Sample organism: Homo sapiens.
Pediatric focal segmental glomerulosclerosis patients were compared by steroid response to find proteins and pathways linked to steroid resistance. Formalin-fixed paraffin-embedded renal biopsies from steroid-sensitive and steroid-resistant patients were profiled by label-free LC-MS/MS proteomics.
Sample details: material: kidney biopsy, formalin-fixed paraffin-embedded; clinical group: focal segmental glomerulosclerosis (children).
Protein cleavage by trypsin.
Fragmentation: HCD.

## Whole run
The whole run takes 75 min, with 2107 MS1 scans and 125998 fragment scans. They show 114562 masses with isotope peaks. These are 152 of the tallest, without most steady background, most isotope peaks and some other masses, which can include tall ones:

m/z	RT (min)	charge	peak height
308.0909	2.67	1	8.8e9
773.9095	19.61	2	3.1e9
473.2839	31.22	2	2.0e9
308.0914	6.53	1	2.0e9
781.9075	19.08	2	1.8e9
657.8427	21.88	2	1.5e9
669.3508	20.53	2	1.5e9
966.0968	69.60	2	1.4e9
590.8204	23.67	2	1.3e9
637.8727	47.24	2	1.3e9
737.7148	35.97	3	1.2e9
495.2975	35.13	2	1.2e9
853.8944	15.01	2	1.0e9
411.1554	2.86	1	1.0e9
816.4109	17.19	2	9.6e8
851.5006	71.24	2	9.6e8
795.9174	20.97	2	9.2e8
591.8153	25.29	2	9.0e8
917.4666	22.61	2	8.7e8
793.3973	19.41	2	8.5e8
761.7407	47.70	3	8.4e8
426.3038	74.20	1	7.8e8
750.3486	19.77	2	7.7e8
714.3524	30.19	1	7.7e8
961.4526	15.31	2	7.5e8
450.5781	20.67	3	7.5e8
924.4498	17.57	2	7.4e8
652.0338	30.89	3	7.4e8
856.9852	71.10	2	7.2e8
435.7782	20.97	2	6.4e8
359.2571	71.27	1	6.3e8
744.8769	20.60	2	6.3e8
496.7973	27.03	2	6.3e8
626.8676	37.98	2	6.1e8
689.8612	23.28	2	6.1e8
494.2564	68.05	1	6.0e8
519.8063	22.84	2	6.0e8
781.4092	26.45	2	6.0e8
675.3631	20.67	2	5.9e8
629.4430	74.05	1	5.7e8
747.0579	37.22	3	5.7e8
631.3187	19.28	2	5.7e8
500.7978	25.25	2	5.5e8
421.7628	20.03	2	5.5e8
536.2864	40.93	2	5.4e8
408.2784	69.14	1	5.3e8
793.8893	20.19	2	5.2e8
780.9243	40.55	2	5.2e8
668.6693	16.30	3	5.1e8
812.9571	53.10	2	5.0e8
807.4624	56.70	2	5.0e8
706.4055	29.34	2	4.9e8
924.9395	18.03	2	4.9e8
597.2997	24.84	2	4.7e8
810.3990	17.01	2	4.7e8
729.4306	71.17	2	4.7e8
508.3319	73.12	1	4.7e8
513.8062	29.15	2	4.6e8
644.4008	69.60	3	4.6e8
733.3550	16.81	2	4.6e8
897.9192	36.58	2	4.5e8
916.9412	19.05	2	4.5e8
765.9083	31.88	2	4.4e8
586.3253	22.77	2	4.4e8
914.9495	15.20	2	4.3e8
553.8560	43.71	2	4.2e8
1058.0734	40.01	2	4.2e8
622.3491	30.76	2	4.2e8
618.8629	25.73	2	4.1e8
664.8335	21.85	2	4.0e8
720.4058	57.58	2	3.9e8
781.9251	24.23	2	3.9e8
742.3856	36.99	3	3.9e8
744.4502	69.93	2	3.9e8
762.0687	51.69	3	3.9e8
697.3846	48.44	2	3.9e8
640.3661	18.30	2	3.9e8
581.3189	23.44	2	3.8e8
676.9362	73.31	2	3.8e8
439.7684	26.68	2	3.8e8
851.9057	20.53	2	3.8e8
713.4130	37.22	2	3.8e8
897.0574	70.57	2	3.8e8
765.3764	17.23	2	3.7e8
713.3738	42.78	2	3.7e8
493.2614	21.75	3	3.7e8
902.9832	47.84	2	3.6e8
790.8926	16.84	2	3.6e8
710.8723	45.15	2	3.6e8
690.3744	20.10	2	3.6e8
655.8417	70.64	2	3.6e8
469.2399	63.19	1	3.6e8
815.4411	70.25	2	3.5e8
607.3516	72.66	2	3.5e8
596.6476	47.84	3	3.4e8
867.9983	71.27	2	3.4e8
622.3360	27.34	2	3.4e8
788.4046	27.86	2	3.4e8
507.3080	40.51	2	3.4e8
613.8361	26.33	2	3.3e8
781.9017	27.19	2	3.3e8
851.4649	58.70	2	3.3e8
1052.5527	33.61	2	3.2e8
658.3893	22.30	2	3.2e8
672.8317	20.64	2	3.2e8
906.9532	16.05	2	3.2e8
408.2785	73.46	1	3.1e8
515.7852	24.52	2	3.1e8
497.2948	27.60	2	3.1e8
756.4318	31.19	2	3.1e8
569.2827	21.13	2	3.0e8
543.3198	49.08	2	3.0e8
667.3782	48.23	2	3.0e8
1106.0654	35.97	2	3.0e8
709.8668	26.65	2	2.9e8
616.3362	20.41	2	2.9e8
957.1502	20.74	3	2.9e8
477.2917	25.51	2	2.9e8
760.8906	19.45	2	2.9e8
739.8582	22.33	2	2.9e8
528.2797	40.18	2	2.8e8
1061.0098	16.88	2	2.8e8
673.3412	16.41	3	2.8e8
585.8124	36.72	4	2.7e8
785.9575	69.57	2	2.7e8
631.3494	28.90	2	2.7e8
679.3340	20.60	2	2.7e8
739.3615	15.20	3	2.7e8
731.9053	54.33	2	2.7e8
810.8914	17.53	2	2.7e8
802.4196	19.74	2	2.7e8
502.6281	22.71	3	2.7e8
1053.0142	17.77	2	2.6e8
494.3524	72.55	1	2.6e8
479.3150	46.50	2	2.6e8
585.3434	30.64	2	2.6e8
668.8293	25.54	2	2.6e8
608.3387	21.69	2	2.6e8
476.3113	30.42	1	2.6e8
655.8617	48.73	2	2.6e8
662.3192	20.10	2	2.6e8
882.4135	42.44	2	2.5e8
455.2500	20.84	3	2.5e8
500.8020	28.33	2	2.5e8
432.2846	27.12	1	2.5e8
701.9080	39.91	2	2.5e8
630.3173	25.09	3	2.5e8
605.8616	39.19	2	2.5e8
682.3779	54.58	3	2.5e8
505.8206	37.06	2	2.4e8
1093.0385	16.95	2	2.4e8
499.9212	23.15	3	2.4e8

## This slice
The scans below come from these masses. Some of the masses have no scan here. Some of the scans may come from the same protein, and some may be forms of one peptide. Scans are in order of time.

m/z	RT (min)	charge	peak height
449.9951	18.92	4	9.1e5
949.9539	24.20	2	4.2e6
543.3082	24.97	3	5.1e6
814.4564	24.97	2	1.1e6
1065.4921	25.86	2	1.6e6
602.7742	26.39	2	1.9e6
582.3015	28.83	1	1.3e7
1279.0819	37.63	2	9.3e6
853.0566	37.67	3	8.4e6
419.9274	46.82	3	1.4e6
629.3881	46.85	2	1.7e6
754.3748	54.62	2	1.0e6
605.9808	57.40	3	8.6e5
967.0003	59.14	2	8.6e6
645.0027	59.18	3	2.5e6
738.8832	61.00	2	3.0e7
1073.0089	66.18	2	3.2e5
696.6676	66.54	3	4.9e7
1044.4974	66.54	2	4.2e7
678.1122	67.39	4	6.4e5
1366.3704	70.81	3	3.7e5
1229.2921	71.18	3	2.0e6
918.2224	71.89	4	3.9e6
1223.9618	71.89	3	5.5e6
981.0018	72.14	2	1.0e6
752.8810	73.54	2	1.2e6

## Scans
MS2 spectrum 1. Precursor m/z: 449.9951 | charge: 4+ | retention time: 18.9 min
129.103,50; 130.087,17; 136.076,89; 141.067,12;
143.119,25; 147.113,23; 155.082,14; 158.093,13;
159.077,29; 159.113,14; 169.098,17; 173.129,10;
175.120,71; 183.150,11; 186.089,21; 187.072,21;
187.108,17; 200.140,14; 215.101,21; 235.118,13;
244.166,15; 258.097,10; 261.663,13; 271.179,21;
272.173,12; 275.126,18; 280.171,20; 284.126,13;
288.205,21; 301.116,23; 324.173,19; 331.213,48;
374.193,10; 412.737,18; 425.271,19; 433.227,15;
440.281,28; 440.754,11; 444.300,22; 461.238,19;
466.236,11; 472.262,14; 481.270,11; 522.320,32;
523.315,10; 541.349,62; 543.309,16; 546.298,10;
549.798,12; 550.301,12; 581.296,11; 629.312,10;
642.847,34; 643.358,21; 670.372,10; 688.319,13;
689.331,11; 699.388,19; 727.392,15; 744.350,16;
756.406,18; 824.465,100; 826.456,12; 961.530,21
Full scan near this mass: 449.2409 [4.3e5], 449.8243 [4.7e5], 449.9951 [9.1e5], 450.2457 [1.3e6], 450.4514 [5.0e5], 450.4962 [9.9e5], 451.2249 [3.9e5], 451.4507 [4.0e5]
Possible sequences:
1. VDANISVHHPGEPLGVR 0.99
Protein: Glutamyl-tRNA(Gln) amidotransferase subunit B, mitochondrial (GATB, O75879)
Ions assigned: 158.093: y1-17, 175.120: y1, 187.108: a2, 215.101: b2, 271.179: y5^2, 284.126: int PGE, 301.116: int DAN, 331.213: y3, 374.193: int VHH, 412.737: y8^2, 444.300: y4, 472.262: y9-18^2, 481.270: y9^2, 541.349: y5, 549.798: y10^2, 550.301: y10^2+i, 642.847: y12^2, 699.388: y13^2, 756.406: y14^2, 824.465: y8, 961.530: y9

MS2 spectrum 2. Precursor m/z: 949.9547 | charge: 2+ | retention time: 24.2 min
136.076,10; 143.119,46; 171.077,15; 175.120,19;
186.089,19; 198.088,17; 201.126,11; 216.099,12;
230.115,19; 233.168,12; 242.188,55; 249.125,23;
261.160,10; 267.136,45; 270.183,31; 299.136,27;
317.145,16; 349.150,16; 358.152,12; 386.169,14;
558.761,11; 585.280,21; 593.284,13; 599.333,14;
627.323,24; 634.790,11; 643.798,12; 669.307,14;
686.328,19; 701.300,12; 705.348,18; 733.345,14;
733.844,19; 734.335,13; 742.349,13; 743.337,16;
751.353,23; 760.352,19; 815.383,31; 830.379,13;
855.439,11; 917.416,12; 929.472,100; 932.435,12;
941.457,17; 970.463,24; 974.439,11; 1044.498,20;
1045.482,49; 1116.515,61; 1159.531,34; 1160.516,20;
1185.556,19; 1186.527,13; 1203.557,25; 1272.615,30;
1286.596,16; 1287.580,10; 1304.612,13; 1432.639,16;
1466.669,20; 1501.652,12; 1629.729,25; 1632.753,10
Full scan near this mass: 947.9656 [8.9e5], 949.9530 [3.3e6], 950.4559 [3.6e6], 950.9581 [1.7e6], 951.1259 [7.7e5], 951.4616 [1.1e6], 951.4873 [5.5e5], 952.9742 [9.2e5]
Possible sequences:
1. GQYVHTGSSGAASTQSLFT 0.99
Protein: Fructose-bisphosphate aldolase B (ALDOB, P05062)
Ions assigned: 136.076: imm. Y, 186.089: b2, 198.088: int SGA-18, 216.099: int SGA, 230.115: int AAS, 249.125: y2-18, 267.136: y2, 299.136: int STQ-18, 317.145: int STQ, 349.150: b3, 558.761: b12^2, 585.280: b5, 643.798: b14-18^2, 669.307: b6-17, 686.328: b6, 743.337: b7, 751.353: b16-18^2, 760.352: b16^2, 830.379: b8, 917.416: b9, 941.457: parent-17^2, 974.439: b10, 1045.482: b11, 1116.515: b12, 1185.556: b13-18, 1186.527: b13-17, 1203.557: b13, 1286.596: b14-18, 1287.580: b14-17, 1304.612: b14, 1432.639: b15, 1501.652: b16-18, 1632.753: b17

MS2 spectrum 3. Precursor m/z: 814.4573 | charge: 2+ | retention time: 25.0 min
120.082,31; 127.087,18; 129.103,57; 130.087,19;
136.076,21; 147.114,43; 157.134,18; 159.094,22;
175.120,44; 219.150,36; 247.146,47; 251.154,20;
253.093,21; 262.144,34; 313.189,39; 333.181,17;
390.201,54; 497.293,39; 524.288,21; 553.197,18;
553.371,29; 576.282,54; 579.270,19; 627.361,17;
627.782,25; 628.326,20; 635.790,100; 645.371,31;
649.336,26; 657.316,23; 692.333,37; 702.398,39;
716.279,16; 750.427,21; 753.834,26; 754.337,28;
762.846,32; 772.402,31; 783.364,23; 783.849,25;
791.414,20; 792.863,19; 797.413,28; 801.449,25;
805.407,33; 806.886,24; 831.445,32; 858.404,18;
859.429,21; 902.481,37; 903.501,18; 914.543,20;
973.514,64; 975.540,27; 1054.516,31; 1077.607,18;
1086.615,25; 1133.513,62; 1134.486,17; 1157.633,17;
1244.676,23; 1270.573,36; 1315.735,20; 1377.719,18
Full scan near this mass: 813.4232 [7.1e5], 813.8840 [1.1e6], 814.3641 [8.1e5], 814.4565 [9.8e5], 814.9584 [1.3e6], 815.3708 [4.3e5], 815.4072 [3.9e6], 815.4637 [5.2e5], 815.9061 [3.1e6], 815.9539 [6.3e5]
Possible sequences:
1. ALQASALAAWGGKAANK 0.99
Protein: Fructose-bisphosphate aldolase B (ALDOB, P05062)
Ions assigned: 129.103: y1-18, 130.087: y1-17, 147.114: y1, 157.134: a2, 159.094: imm. W, 313.189: b3, 524.288: b6-18, 645.371: y7, 831.445: y8, 902.481: y9, 973.514: y10, 1086.615: y11, 1157.633: y12, 1244.676: y13, 1315.735: y14
Likely co-fragmented peptide: FVIHC[Carbamidomethyl]NSPVWGADK, charge 2, m/z 815.41; its peaks: 247.146: b2, 390.201: y4, 576.282: y5, 657.316: b5, 772.402: y7, 859.429: y8, 1054.516: b9, 1133.513: y10, 1270.573: y11

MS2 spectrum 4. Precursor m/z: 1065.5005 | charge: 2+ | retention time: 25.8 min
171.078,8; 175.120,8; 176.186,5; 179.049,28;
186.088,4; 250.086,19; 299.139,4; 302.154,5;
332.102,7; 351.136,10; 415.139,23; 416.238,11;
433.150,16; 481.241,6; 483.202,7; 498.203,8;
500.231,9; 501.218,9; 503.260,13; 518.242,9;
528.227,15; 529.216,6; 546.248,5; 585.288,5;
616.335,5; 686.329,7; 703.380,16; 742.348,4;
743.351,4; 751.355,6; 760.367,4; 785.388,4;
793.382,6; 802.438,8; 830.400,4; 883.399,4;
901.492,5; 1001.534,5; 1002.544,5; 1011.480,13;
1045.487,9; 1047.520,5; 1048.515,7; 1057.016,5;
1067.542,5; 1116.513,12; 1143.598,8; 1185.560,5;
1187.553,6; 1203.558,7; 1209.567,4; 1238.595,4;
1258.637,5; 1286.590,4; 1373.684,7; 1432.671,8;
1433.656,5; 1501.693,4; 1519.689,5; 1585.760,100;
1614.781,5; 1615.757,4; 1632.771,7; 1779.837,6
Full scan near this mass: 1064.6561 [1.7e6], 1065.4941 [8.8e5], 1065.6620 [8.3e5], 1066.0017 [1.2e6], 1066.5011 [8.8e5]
Relative to scan 2, this peptide measures about 231.09 Da heavier. Shared peaks include that scan's b2, b5, b6, b7, b11, b12, b13 and b17.
Possible sequences:
1. GQYVHTGSSGAASTQSLFTAC[Carbamidomethyl] 0.90
Protein: Fructose-bisphosphate aldolase B (ALDOB, P05062)
Ions assigned: 179.049: y1, 186.088: b2, 250.086: y2, 351.136: y3, 498.203: y4, 585.288: b5, 686.329: b6, 743.351: b7, 1045.487: b11, 1116.513: b12, 1203.558: b13, 1286.590: b14-18, 1519.689: b16, 1615.757: b17-17, 1632.771: b17, 1779.837: b18

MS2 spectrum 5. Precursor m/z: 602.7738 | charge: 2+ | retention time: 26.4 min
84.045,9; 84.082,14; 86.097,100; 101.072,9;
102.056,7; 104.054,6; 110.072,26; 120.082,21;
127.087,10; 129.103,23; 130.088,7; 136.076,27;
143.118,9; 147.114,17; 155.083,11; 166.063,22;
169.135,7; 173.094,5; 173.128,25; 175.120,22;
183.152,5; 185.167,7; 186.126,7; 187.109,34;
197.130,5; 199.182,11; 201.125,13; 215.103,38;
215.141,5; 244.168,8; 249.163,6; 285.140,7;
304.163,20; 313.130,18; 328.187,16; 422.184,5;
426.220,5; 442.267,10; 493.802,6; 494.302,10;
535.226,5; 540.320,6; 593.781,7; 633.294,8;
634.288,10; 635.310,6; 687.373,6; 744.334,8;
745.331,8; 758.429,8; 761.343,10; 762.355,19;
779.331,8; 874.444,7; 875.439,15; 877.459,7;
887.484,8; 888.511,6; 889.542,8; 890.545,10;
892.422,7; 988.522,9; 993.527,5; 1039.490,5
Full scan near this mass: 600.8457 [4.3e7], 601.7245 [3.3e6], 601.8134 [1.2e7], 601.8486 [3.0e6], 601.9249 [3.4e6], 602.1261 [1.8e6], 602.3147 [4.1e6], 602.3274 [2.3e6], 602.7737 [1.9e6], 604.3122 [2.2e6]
Possible sequences:
1. [Formyl]-HFILDEC[Carbamidomethyl]DK 0.40
2. something unlisted 0.60
Protein: Spliceosome RNA helicase DDX39B (DDX39B, Q13838), if the peptide is right
Ions assigned: 84.045: imm. E-18, 84.082: imm. K-17, 86.097: imm. L/I, 102.056: imm. E, 110.072: imm. H, 120.082: imm. F, 129.103: y1-18, 130.088: y1-17, 147.114: y1, 166.063: b1, 285.140: a2, 313.130: b2, 426.220: b3, 593.781: parent-18^2, 779.331: y6, 892.422: y7, 1039.490: y8

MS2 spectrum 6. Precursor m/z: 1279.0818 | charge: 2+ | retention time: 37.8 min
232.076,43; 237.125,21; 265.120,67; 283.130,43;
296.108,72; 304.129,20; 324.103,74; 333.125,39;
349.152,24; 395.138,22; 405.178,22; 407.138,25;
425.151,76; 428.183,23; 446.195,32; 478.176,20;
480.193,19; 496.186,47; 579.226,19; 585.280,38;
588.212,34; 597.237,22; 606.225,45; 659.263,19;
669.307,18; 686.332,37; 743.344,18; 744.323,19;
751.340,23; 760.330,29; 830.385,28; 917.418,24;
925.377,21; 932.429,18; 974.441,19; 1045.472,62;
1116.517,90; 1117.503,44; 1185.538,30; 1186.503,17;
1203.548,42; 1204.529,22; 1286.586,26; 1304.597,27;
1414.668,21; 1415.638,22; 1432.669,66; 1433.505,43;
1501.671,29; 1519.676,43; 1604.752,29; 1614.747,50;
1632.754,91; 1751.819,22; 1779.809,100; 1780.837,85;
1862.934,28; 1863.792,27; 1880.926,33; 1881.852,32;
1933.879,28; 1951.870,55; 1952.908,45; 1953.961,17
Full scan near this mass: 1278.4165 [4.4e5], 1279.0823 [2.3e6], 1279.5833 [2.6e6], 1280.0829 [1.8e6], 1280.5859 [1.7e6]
Relative to scan 4, the neutral mass is about 427.16 Da heavier. Shared peaks include that scan's b6, b7, b11, b12, b13, b16, b17 and b18. Moved by the same mass: that scan's y1 to 606.225 (y4 here), y4 to 925.377 (y7 here).
Possible sequences:
1. GQYVHTGSSGAASTQSLFTAC[Carbamidomethyl]YTY 0.99
Protein: Fructose-bisphosphate aldolase B (ALDOB, P05062)
Ions assigned: 232.076: int AC[Carbamidomethyl], 265.120: y2-18, 283.130: y2, 296.108: int C[Carbamidomethyl]Y-28, 324.103: int C[Carbamidomethyl]Y, 333.125: int TAC[Carbamidomethyl], 349.152: b3, 395.138: int AC[Carbamidomethyl]Y, 407.138: int C[Carbamidomethyl]YT-18, 425.151: int C[Carbamidomethyl]YT, 428.183: y3-18, 446.195: y3, 480.193: int FTAC[Carbamidomethyl], 496.186: int TAC[Carbamidomethyl]Y, 585.280: b5, 588.212: y4-18, 606.225: y4, 669.307: b6-17, 686.332: b6, 743.344: b7, 751.340: b16-18^2, 760.330: b16^2, 830.385: b8, 917.418: b9, 925.377: y7, 932.429: b19-17^2, 974.441: b10, 1045.472: b11, 1116.517: b12, 1185.538: b13-18, 1186.503: b13-17, 1203.548: b13, 1286.586: b14-18, 1304.597: b14, 1415.638: b15-17, 1432.669: b15, 1501.671: b16-18, 1519.676: b16, 1614.747: b17-18, 1632.754: b17, 1779.809: b18, 1933.879: b20-18

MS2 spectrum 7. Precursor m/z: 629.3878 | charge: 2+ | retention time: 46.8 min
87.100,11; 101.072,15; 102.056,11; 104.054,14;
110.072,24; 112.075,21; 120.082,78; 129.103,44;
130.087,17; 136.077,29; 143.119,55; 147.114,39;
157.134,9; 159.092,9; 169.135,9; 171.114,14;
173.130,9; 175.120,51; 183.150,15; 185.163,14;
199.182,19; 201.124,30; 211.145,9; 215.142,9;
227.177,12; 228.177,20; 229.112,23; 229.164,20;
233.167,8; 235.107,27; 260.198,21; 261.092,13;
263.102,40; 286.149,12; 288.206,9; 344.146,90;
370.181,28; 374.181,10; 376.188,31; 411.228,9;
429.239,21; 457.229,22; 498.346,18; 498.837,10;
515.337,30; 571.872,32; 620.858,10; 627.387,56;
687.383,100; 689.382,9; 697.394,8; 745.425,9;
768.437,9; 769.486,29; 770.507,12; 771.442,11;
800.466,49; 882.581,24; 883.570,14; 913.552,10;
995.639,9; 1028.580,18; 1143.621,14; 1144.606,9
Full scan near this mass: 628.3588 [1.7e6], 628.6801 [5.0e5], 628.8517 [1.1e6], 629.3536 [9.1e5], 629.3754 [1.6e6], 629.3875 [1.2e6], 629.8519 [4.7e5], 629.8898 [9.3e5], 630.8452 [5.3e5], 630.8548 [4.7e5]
Possible sequences:
1. DFLLK[Methyl]PELLR 0.90
Protein: Spliceosome RNA helicase DDX39B (DDX39B, Q13838) (or a close relative)
Ions assigned: 102.056: imm. E, 120.082: imm. F, 175.120: y1, 235.107: a2, 263.102: b2, 288.206: y2, 376.188: b3, 429.239: b7^2, 571.872: y9^2, 620.858: parent-17^2, 627.387: y5, 769.486: y6, 882.581: y7

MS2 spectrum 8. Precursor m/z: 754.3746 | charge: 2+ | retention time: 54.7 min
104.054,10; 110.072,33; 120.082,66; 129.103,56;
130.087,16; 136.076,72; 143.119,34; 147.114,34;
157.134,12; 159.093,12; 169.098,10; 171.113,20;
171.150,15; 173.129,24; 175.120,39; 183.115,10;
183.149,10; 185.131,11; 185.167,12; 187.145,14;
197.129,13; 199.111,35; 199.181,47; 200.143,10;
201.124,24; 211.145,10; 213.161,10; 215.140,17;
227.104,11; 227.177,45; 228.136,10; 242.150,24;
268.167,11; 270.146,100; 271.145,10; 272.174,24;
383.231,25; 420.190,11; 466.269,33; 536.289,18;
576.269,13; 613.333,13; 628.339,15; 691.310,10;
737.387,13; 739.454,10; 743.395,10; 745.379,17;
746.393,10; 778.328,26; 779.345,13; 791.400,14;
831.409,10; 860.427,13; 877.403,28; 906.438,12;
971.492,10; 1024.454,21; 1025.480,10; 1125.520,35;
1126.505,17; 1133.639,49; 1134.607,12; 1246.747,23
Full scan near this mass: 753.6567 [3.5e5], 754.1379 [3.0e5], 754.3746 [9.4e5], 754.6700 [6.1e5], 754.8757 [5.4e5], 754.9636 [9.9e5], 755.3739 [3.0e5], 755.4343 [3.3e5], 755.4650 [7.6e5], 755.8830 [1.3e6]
Possible sequences:
1. [Formyl]-GLAITFVSDENDAK 0.85
2. something unlisted 0.15
Protein: Spliceosome RNA helicase DDX39B (DDX39B, Q13838) (or a close relative)
Ions assigned: 120.082: imm. F, 129.103: y1-18, 130.087: y1-17, 147.114: y1, 171.113: a2, 199.111: b2, 200.143: y2-18, 201.124: y2-17, 242.150: a3, 270.146: b3, 383.231: b4, 466.269: b5-18, 576.269: y5, 613.333: b6-18, 745.379: parent-18^2, 778.328: y7, 877.403: y8, 1024.454: y9, 1125.520: y10

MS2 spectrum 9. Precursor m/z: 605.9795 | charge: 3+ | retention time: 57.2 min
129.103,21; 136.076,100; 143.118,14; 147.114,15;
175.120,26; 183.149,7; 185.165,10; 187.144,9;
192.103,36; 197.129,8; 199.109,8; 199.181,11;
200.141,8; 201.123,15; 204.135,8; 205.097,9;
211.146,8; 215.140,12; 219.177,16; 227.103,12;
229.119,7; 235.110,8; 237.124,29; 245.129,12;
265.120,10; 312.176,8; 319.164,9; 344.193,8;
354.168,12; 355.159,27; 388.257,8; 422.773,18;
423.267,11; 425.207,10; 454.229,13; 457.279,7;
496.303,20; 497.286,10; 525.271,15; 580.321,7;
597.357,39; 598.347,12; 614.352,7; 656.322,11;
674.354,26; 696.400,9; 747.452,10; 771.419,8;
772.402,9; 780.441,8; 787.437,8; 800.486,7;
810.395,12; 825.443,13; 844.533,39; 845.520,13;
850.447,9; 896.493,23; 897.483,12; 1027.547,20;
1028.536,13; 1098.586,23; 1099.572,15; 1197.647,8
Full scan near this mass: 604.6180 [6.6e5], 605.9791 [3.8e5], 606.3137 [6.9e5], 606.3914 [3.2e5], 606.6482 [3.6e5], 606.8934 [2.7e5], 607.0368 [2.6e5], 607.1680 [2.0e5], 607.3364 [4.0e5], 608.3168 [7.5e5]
Possible sequences:
1. YTPEQVAMAT[Formyl]VTALHR 0.80
2. something unlisted 0.20
Protein: Fructose-bisphosphate aldolase B (ALDOB, P05062), if the peptide is right
Ions assigned: 136.076: imm. Y, 175.120: y1, 237.124: a2, 265.120: b2, 312.176: y2, 496.303: y4, 525.271: int PEQVA, 580.321: y5-17, 597.357: y5, 825.443: y7, 896.493: y8, 1027.547: y9, 1098.586: y10, 1197.647: y11

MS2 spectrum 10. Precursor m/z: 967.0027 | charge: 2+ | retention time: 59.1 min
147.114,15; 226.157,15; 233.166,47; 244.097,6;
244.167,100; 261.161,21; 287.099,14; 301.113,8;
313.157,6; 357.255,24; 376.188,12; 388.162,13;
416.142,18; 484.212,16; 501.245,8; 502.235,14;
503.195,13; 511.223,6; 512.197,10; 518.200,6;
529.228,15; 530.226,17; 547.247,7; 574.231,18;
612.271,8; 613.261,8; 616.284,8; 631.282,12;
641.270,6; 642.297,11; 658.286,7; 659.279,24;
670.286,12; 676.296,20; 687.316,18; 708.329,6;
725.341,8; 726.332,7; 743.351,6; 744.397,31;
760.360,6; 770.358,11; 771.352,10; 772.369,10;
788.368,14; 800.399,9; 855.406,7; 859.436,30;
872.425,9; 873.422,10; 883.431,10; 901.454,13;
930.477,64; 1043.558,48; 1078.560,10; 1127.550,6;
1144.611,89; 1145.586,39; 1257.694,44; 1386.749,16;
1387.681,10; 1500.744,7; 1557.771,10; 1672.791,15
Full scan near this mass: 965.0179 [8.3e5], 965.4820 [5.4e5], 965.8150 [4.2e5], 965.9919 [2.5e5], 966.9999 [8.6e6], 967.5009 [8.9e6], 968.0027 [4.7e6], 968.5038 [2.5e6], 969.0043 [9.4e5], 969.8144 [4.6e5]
Possible sequences:
1. FLDGNELTLADC[Carbamidomethyl]NLLPK 0.99
Protein: Chloride intracellular channel protein 1 (CLIC1, O00299)
Ions assigned: 147.114: y1, 226.157: y2-18, 233.166: a2, 244.167: y2, 261.161: b2, 287.099: int DGN, 301.113: int GNE, 357.255: y3, 376.188: b3, 416.142: int DGNE, 503.195: int DC[Carbamidomethyl]NL, 530.226: b5-17, 547.247: b5, 658.286: b6-18, 659.279: b6-17, 676.296: b6, 744.397: y6, 859.436: y7, 872.425: b8-18, 873.422: b8-18+i, 930.477: y8, 1043.558: y9, 1144.611: y10, 1257.694: y11, 1386.749: y12

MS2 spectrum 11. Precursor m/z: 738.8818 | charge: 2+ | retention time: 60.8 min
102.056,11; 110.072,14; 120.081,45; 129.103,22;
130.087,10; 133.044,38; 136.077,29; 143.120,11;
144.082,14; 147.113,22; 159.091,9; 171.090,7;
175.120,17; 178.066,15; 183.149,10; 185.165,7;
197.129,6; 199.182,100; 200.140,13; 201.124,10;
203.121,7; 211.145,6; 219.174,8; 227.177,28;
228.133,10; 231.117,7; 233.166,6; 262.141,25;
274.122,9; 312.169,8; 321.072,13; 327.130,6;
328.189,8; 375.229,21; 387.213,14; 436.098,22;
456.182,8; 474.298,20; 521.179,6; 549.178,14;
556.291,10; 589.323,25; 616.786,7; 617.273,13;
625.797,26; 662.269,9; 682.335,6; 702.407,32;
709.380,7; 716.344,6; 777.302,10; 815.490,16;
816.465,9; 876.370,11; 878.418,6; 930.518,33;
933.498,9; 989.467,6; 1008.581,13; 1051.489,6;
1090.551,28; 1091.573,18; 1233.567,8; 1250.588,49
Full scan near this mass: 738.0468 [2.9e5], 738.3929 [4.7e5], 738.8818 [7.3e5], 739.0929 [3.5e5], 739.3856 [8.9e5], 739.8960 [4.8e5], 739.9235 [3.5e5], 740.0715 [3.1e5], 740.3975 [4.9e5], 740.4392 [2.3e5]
Possible sequences:
1. LIC[Carbamidomethyl]C[Carbamidomethyl]DILDVLDK 0.99
Protein: 14-3-3 protein epsilon (YWHAE, P62258)
Ions assigned: 129.103: y1-18, 130.087: y1-17, 133.044: imm. C(cam), 147.113: y1, 199.182: a2, 227.177: b2, 262.141: y2, 274.122: int IC[Carbamidomethyl], 321.072: int C[Carbamidomethyl]C[Carbamidomethyl], 328.189: int LDV, 375.229: y3, 387.213: b3, 436.098: int C[Carbamidomethyl]C[Carbamidomethyl]D, 474.298: y4, 589.323: y5, 616.786: y10-18^2, 617.273: y10-17^2, 625.797: y10^2, 662.269: b5, 682.335: y11^2, 702.407: y6, 815.490: y7, 930.518: y8, 1090.551: y9, 1233.567: y10-17, 1250.588: y10

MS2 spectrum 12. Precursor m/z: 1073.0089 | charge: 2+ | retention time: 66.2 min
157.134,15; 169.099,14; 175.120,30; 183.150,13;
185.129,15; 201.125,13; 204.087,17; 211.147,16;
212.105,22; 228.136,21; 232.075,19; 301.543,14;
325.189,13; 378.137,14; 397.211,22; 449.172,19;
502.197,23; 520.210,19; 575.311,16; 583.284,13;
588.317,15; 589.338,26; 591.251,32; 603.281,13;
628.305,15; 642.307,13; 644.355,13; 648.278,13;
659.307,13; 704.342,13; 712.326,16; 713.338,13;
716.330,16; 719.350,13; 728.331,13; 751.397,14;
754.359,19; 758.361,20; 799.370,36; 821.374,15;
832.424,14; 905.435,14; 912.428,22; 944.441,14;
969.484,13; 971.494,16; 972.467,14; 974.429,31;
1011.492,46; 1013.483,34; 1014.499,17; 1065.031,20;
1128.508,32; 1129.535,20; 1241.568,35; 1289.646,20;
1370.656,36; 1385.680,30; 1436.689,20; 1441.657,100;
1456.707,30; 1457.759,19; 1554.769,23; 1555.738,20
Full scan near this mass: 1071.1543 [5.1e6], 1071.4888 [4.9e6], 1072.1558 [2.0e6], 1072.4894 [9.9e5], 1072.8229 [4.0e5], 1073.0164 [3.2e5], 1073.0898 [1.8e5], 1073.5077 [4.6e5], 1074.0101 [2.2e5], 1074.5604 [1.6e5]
Possible sequences:
1. AAFDDAIAELDTLSEE[Carbamidomethyl]SYK 0.65
2. AAFDDAIAELDTLSE[Carbamidomethyl]ESYK 0.10
3. something unlisted 0.25
The fragments leave the site open.
Protein: 14-3-3 protein epsilon (YWHAE, P62258), if the peptide is right
Ions assigned under the best match: 397.211: y3, 449.172: int AFDD, 502.197: b5-18, 520.210: b5, 583.284: y4, 591.251: b6, 704.342: b7, 712.326: y5, 912.428: y7, 1013.483: y8, 1128.508: y9, 1241.568: y10, 1370.656: y11, 1441.657: y12, 1554.769: y13

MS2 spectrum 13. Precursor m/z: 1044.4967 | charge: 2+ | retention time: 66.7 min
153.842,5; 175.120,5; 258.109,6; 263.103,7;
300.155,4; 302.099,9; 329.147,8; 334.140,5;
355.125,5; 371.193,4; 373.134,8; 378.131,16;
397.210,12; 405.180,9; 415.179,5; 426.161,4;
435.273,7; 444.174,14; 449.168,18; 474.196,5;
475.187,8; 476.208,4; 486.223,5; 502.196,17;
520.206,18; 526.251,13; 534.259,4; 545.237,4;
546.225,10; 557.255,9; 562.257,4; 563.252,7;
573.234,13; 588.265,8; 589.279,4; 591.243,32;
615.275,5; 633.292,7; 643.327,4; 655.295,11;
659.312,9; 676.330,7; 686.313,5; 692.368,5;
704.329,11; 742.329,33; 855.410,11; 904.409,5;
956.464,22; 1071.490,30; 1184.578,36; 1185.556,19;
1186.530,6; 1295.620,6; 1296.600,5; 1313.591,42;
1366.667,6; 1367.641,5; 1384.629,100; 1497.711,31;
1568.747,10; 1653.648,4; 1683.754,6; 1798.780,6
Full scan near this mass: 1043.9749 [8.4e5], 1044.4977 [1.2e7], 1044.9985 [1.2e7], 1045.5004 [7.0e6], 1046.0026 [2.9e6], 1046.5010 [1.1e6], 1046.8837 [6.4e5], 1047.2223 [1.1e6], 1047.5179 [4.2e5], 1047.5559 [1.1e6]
Possible sequences:
1. AAFDDAIAELDTLSEESYK 0.99
Protein: 14-3-3 protein epsilon (YWHAE, P62258)
Ions assigned: 263.103: int FD, 300.155: int DAI, 302.099: int DDA, 334.140: int AFD, 371.193: int DAIA, 378.131: int FDD, 397.210: y3, 405.180: b4, 449.168: int AFDD, 502.196: b5-18, 520.206: b5, 526.251: y4, 563.252: a6, 573.234: b6-18, 591.243: b6, 655.295: y5, 676.330: a7, 686.313: b7-18, 704.329: b7, 742.329: y6, 855.410: y7, 904.409: b9, 956.464: y8, 1071.490: y9, 1184.578: y10, 1295.620: y11-18, 1296.600: y11-17, 1367.641: y12-17

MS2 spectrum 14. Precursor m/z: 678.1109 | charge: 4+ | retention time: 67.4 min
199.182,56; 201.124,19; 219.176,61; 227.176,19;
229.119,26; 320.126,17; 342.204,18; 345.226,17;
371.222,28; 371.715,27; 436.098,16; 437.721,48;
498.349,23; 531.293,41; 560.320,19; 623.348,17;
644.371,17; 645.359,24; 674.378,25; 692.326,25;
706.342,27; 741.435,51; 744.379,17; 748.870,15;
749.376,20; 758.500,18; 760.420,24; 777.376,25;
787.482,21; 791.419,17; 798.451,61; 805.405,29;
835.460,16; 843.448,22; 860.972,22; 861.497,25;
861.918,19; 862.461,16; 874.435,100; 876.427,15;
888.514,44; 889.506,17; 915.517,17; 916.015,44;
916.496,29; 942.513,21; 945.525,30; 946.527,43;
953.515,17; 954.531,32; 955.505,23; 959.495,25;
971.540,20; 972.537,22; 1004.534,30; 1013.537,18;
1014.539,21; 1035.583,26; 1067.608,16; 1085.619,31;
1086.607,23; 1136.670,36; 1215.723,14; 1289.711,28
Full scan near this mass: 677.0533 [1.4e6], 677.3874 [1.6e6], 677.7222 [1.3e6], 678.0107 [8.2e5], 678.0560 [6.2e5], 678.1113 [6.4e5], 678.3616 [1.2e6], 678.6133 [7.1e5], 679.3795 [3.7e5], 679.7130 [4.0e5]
Possible sequences: no peptide assigned

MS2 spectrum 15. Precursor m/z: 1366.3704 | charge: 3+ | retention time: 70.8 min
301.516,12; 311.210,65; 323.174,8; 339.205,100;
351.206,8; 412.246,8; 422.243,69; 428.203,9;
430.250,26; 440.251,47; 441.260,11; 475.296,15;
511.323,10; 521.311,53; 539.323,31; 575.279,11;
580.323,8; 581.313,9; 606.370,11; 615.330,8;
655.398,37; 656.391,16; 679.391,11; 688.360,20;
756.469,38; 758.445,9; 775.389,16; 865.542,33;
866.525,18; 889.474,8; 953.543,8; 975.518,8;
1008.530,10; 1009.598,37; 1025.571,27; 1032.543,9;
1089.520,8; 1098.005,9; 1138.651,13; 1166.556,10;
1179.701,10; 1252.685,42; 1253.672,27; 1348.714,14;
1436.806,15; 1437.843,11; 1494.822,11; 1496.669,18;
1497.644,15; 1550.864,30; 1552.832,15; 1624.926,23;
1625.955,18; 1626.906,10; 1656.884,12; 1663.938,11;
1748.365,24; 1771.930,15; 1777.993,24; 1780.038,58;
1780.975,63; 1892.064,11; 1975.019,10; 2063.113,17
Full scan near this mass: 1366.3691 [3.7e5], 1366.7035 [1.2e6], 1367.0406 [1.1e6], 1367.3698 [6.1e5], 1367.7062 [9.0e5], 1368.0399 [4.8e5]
Possible sequences:
1. TVPAAVPGIC[Carbamidomethyl]FLSGGM[Oxidation]SEEDATLNLNAINLC[Carbamidomethyl]PLPKPWK 0.90
Protein: Fructose-bisphosphate aldolase B (ALDOB, P05062)
Ions assigned: 339.205: int VPAA, 351.206: b4-18, 422.243: b5-18, 430.250: y3, 440.251: b5, 521.311: b6-18, 539.323: b6, 655.398: y5, 865.542: y7, 1008.530: y8-17, 1025.571: y8, 1138.651: y9, 1252.685: y10, 1436.806: y12, 1550.864: y13, 1663.938: y14, 1777.993: y15

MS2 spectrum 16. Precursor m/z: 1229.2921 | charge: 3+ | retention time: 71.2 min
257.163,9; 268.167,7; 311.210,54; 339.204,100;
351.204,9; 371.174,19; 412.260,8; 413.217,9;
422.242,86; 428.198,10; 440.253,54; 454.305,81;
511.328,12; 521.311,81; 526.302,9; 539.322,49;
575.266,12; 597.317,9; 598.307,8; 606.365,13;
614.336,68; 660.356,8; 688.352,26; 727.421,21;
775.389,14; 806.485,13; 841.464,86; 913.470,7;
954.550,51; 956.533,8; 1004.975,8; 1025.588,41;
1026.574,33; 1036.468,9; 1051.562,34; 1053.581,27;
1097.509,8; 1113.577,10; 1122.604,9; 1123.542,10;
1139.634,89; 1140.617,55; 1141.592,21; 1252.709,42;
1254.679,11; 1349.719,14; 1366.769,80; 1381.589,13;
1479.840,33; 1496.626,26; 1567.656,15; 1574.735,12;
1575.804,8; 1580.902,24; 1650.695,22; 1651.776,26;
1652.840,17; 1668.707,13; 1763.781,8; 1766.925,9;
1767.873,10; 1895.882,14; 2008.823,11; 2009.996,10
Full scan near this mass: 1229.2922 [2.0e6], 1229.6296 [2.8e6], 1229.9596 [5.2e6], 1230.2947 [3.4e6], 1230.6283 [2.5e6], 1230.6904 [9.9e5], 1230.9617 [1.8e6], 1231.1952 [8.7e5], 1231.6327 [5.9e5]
Against scan 15, the neutral mass is about 411.23 Da lighter. Recurring here: scan 15's b5 and b6. Shifted by that mass: that scan's y7 to 454.305 (y4 here), y8 to 614.336 (y5 here), y9 to 727.421 (y6 here), y10 to 841.464 (y7 here), y12 to 1025.588 (y9 here).
Possible sequences:
1. TVPAAVPGIC[Carbamidomethyl]FLSGGM[Oxidation]SEEDATLNLNAINLC[Carbamidomethyl]PLPK 0.85
2. TVPAAVP[Oxidation]GIC[Carbamidomethyl]FLSGGMSEEDATLNLNAINLC[Carbamidomethyl]PLPK 0.05
The fragments leave the site open.
Protein: Fructose-bisphosphate aldolase B (ALDOB, P05062)
Ions assigned under the best match: 268.167: int VPA, 339.204: int VPAA, 351.204: b4-18, 371.174: int LC[Carbamidomethyl]P, 412.260: a5, 413.217: int NLNA, 422.242: b5-18, 428.198: int PGIC[Carbamidomethyl], 440.253: b5, 454.305: y4, 511.328: a6, 521.311: b6-18, 539.322: b6, 575.266: int PGIC[Carbamidomethyl]F, 597.317: y5-17, 614.336: y5, 688.352: int PGIC[Carbamidomethyl]FL, 727.421: y6, 806.485: b9, 841.464: y7, 954.550: y8, 1025.588: y9, 1113.577: b11, 1122.604: y10-17, 1139.634: y10, 1252.709: y11, 1349.719: y12-17, 1366.769: y12, 1479.840: y13, 1580.902: y14

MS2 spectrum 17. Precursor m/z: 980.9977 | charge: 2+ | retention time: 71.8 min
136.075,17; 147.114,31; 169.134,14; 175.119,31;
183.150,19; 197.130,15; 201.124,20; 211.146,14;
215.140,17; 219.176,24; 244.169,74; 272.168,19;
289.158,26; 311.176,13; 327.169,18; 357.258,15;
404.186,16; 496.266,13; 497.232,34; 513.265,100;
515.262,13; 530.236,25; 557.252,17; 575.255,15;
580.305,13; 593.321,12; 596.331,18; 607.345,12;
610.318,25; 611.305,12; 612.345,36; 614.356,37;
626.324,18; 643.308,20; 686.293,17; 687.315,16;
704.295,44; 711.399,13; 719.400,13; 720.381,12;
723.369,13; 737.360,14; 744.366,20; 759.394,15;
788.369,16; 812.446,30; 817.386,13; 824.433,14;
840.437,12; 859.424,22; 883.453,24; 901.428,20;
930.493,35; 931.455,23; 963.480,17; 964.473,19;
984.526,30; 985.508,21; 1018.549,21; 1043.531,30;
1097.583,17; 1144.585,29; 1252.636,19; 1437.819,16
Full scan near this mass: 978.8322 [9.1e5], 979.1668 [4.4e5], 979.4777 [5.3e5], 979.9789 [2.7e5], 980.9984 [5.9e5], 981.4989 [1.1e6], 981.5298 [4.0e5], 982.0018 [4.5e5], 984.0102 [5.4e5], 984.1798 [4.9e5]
Compared with scan 10, the neutral mass is about 27.99 Da heavier. Recurring here: that scan's y1, y2, y3, y7, y8 and y10. Moved by the same mass: scan 10's b2 to 289.158, b3 to 404.186, b6 to 704.295.
Possible sequences:
1. [Formyl]-FLDGNELTLADC[Carbamidomethyl]NLLPK 0.90
Protein: Chloride intracellular channel protein 1 (CLIC1, O00299)
Ions assigned: 147.114: y1, 244.169: y2, 289.158: b2, 357.258: y3, 404.186: b3, 557.252: b5-18, 575.255: b5, 686.293: b6-18, 704.295: b6, 817.386: b7, 859.424: y7, 930.493: y8, 1144.585: y10

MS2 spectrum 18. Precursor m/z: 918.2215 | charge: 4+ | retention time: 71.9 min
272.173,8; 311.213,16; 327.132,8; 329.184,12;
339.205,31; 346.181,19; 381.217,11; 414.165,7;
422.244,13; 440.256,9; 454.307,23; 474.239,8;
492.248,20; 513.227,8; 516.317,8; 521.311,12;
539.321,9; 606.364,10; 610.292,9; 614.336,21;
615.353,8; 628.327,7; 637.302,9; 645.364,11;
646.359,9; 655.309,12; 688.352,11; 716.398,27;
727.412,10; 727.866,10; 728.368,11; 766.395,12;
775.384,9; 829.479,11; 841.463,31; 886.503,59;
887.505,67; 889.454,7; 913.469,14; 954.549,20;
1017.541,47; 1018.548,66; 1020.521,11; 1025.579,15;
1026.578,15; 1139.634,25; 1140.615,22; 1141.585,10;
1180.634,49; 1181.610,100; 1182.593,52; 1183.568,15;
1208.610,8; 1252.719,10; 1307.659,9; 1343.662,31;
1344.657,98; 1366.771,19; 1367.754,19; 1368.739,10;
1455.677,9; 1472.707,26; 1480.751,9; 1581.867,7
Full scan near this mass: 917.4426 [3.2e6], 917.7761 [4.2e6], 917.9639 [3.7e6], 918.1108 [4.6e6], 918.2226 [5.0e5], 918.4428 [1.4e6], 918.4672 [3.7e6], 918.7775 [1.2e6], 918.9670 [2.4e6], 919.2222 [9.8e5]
Compared with scan 16, this peptide measures about 16.00 Da lighter. The peaks in common include scan 16's y5, y6, y7, y8, y9, y10, y11 and y12.
Possible sequences:
1. TVPAAVPGIC[Carbamidomethyl]FLSGGMSEEDATLNLNAINLC[Carbamidomethyl]PLPK 0.90
Protein: Fructose-bisphosphate aldolase B (ALDOB, P05062)
Ions assigned: 422.244: b5-18, 440.256: b5, 454.307: y4, 521.311: b6-18, 539.321: b6, 614.336: y5, 727.412: y6, 841.463: y7, 954.549: y8, 1025.579: y9, 1026.578: y9+i, 1139.634: y10, 1252.719: y11, 1343.662: y25-18^2, 1366.771: y12

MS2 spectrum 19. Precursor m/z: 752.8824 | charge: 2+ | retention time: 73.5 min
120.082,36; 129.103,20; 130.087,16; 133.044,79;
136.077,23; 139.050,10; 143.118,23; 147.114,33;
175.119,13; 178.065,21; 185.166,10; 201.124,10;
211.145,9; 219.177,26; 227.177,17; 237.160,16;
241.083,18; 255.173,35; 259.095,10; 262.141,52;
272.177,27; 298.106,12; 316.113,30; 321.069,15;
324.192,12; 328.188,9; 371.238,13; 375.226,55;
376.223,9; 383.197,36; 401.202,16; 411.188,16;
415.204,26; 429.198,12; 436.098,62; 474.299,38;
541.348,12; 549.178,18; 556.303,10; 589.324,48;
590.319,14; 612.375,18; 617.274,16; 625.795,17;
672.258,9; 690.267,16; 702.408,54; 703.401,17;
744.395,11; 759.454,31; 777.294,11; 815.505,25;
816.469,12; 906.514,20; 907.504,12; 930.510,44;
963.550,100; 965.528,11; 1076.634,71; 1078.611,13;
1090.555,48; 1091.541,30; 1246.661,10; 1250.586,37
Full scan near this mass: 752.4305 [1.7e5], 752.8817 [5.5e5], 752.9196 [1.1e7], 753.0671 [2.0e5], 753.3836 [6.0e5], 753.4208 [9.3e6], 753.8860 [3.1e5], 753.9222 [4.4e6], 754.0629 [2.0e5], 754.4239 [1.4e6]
Compared with scan 11, the neutral mass is about 28.00 Da heavier. The peaks in common include scan 11's y2, y3, y4, y5, y6, y9, y10 and y10^2. Shifted by that mass: scan 11's b2 to 255.173, b3 to 415.204, b5 to 690.267.
Possible sequences:
1. [Formyl]-LIC[Carbamidomethyl]C[Carbamidomethyl]DILDVLDK 0.80
2. something unlisted 0.20
Protein: 14-3-3 protein epsilon (YWHAE, P62258), if the peptide is right
Ions assigned: 129.103: y1-18, 130.087: y1-17, 133.044: imm. C(cam), 147.114: y1, 227.177: a2, 237.160: b2-18, 255.173: b2, 262.141: y2, 328.188: int LDV, 375.226: y3, 415.204: b3, 436.098: int C[Carbamidomethyl]C[Carbamidomethyl]D, 474.299: y4, 589.324: y5, 625.795: y10^2, 672.258: b5-18, 690.267: b5, 702.408: y6, 1090.555: y9, 1250.586: y10

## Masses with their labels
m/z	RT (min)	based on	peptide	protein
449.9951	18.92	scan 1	VDANISVHHPGEPLGVR	GATB
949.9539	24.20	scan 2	GQYVHTGSSGAASTQSLFT	ALDOB
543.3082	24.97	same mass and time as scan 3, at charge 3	ALQASALAAWGGKAANK	ALDOB
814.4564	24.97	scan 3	ALQASALAAWGGKAANK	ALDOB
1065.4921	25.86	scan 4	GQYVHTGSSGAASTQSLFTAC[Carbamidomethyl]	ALDOB
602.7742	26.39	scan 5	[Formyl]-HFILDEC[Carbamidomethyl]DK (only a guess)	DDX39B, if the peptide is right
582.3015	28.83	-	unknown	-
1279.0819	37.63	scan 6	GQYVHTGSSGAASTQSLFTAC[Carbamidomethyl]YTY	ALDOB
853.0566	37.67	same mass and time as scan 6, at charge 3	GQYVHTGSSGAASTQSLFTAC[Carbamidomethyl]YTY	ALDOB
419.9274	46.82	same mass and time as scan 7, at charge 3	DFLLK[Methyl]PELLR	DDX39B (or a close relative)
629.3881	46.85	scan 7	DFLLK[Methyl]PELLR	DDX39B (or a close relative)
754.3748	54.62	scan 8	[Formyl]-GLAITFVSDENDAK	DDX39B (or a close relative)
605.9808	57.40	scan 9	YTPEQVAMAT[Formyl]VTALHR (uncertain)	ALDOB, if the peptide is right
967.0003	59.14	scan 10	FLDGNELTLADC[Carbamidomethyl]NLLPK	CLIC1
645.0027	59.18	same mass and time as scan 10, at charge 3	FLDGNELTLADC[Carbamidomethyl]NLLPK	CLIC1
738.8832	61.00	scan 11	LIC[Carbamidomethyl]C[Carbamidomethyl]DILDVLDK	YWHAE
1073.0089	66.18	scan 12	AAFDDAIAELDTLSEE[Carbamidomethyl]SYK (uncertain)	YWHAE, if the peptide is right
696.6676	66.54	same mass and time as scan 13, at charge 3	AAFDDAIAELDTLSEESYK	YWHAE
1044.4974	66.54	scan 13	AAFDDAIAELDTLSEESYK	YWHAE
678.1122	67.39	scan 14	unknown	-
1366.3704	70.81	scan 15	TVPAAVPGIC[Carbamidomethyl]FLSGGM[Oxidation]SEEDATLNLNAINLC[Carbamidomethyl]PLPKPWK	ALDOB
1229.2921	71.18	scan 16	TVPAAVPGIC[Carbamidomethyl]FLSGGM[Oxidation]SEEDATLNLNAINLC[Carbamidomethyl]PLPK (site uncertain)	ALDOB
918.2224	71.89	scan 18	TVPAAVPGIC[Carbamidomethyl]FLSGGMSEEDATLNLNAINLC[Carbamidomethyl]PLPK	ALDOB
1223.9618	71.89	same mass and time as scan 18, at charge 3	TVPAAVPGIC[Carbamidomethyl]FLSGGMSEEDATLNLNAINLC[Carbamidomethyl]PLPK	ALDOB
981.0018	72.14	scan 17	[Formyl]-FLDGNELTLADC[Carbamidomethyl]NLLPK	CLIC1
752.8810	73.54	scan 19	[Formyl]-LIC[Carbamidomethyl]C[Carbamidomethyl]DILDVLDK (uncertain)	YWHAE, if the peptide is right

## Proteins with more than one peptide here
- Scans 2, 3, 4, 6, 15, 16 and 18: 6 peptides of Fructose-bisphosphate aldolase B (ALDOB, P05062). These scans cover residues 260-297, 305-321 and 341-364 of its 364 residues. Scan 9 may belong here too.
- Scans 7 and 8: 2 peptides of Spliceosome RNA helicase DDX39B (DDX39B, Q13838). These scans cover residues 49-58 and 385-398 of its 428 residues. Each could also come from a close relative. Scan 5 may belong here too.
- Scans 11 and 13: 2 peptides of 14-3-3 protein epsilon (YWHAE, P62258). These scans cover residues 95-106 and 197-215 of its 255 residues. Scans 12 and 19 may belong here too.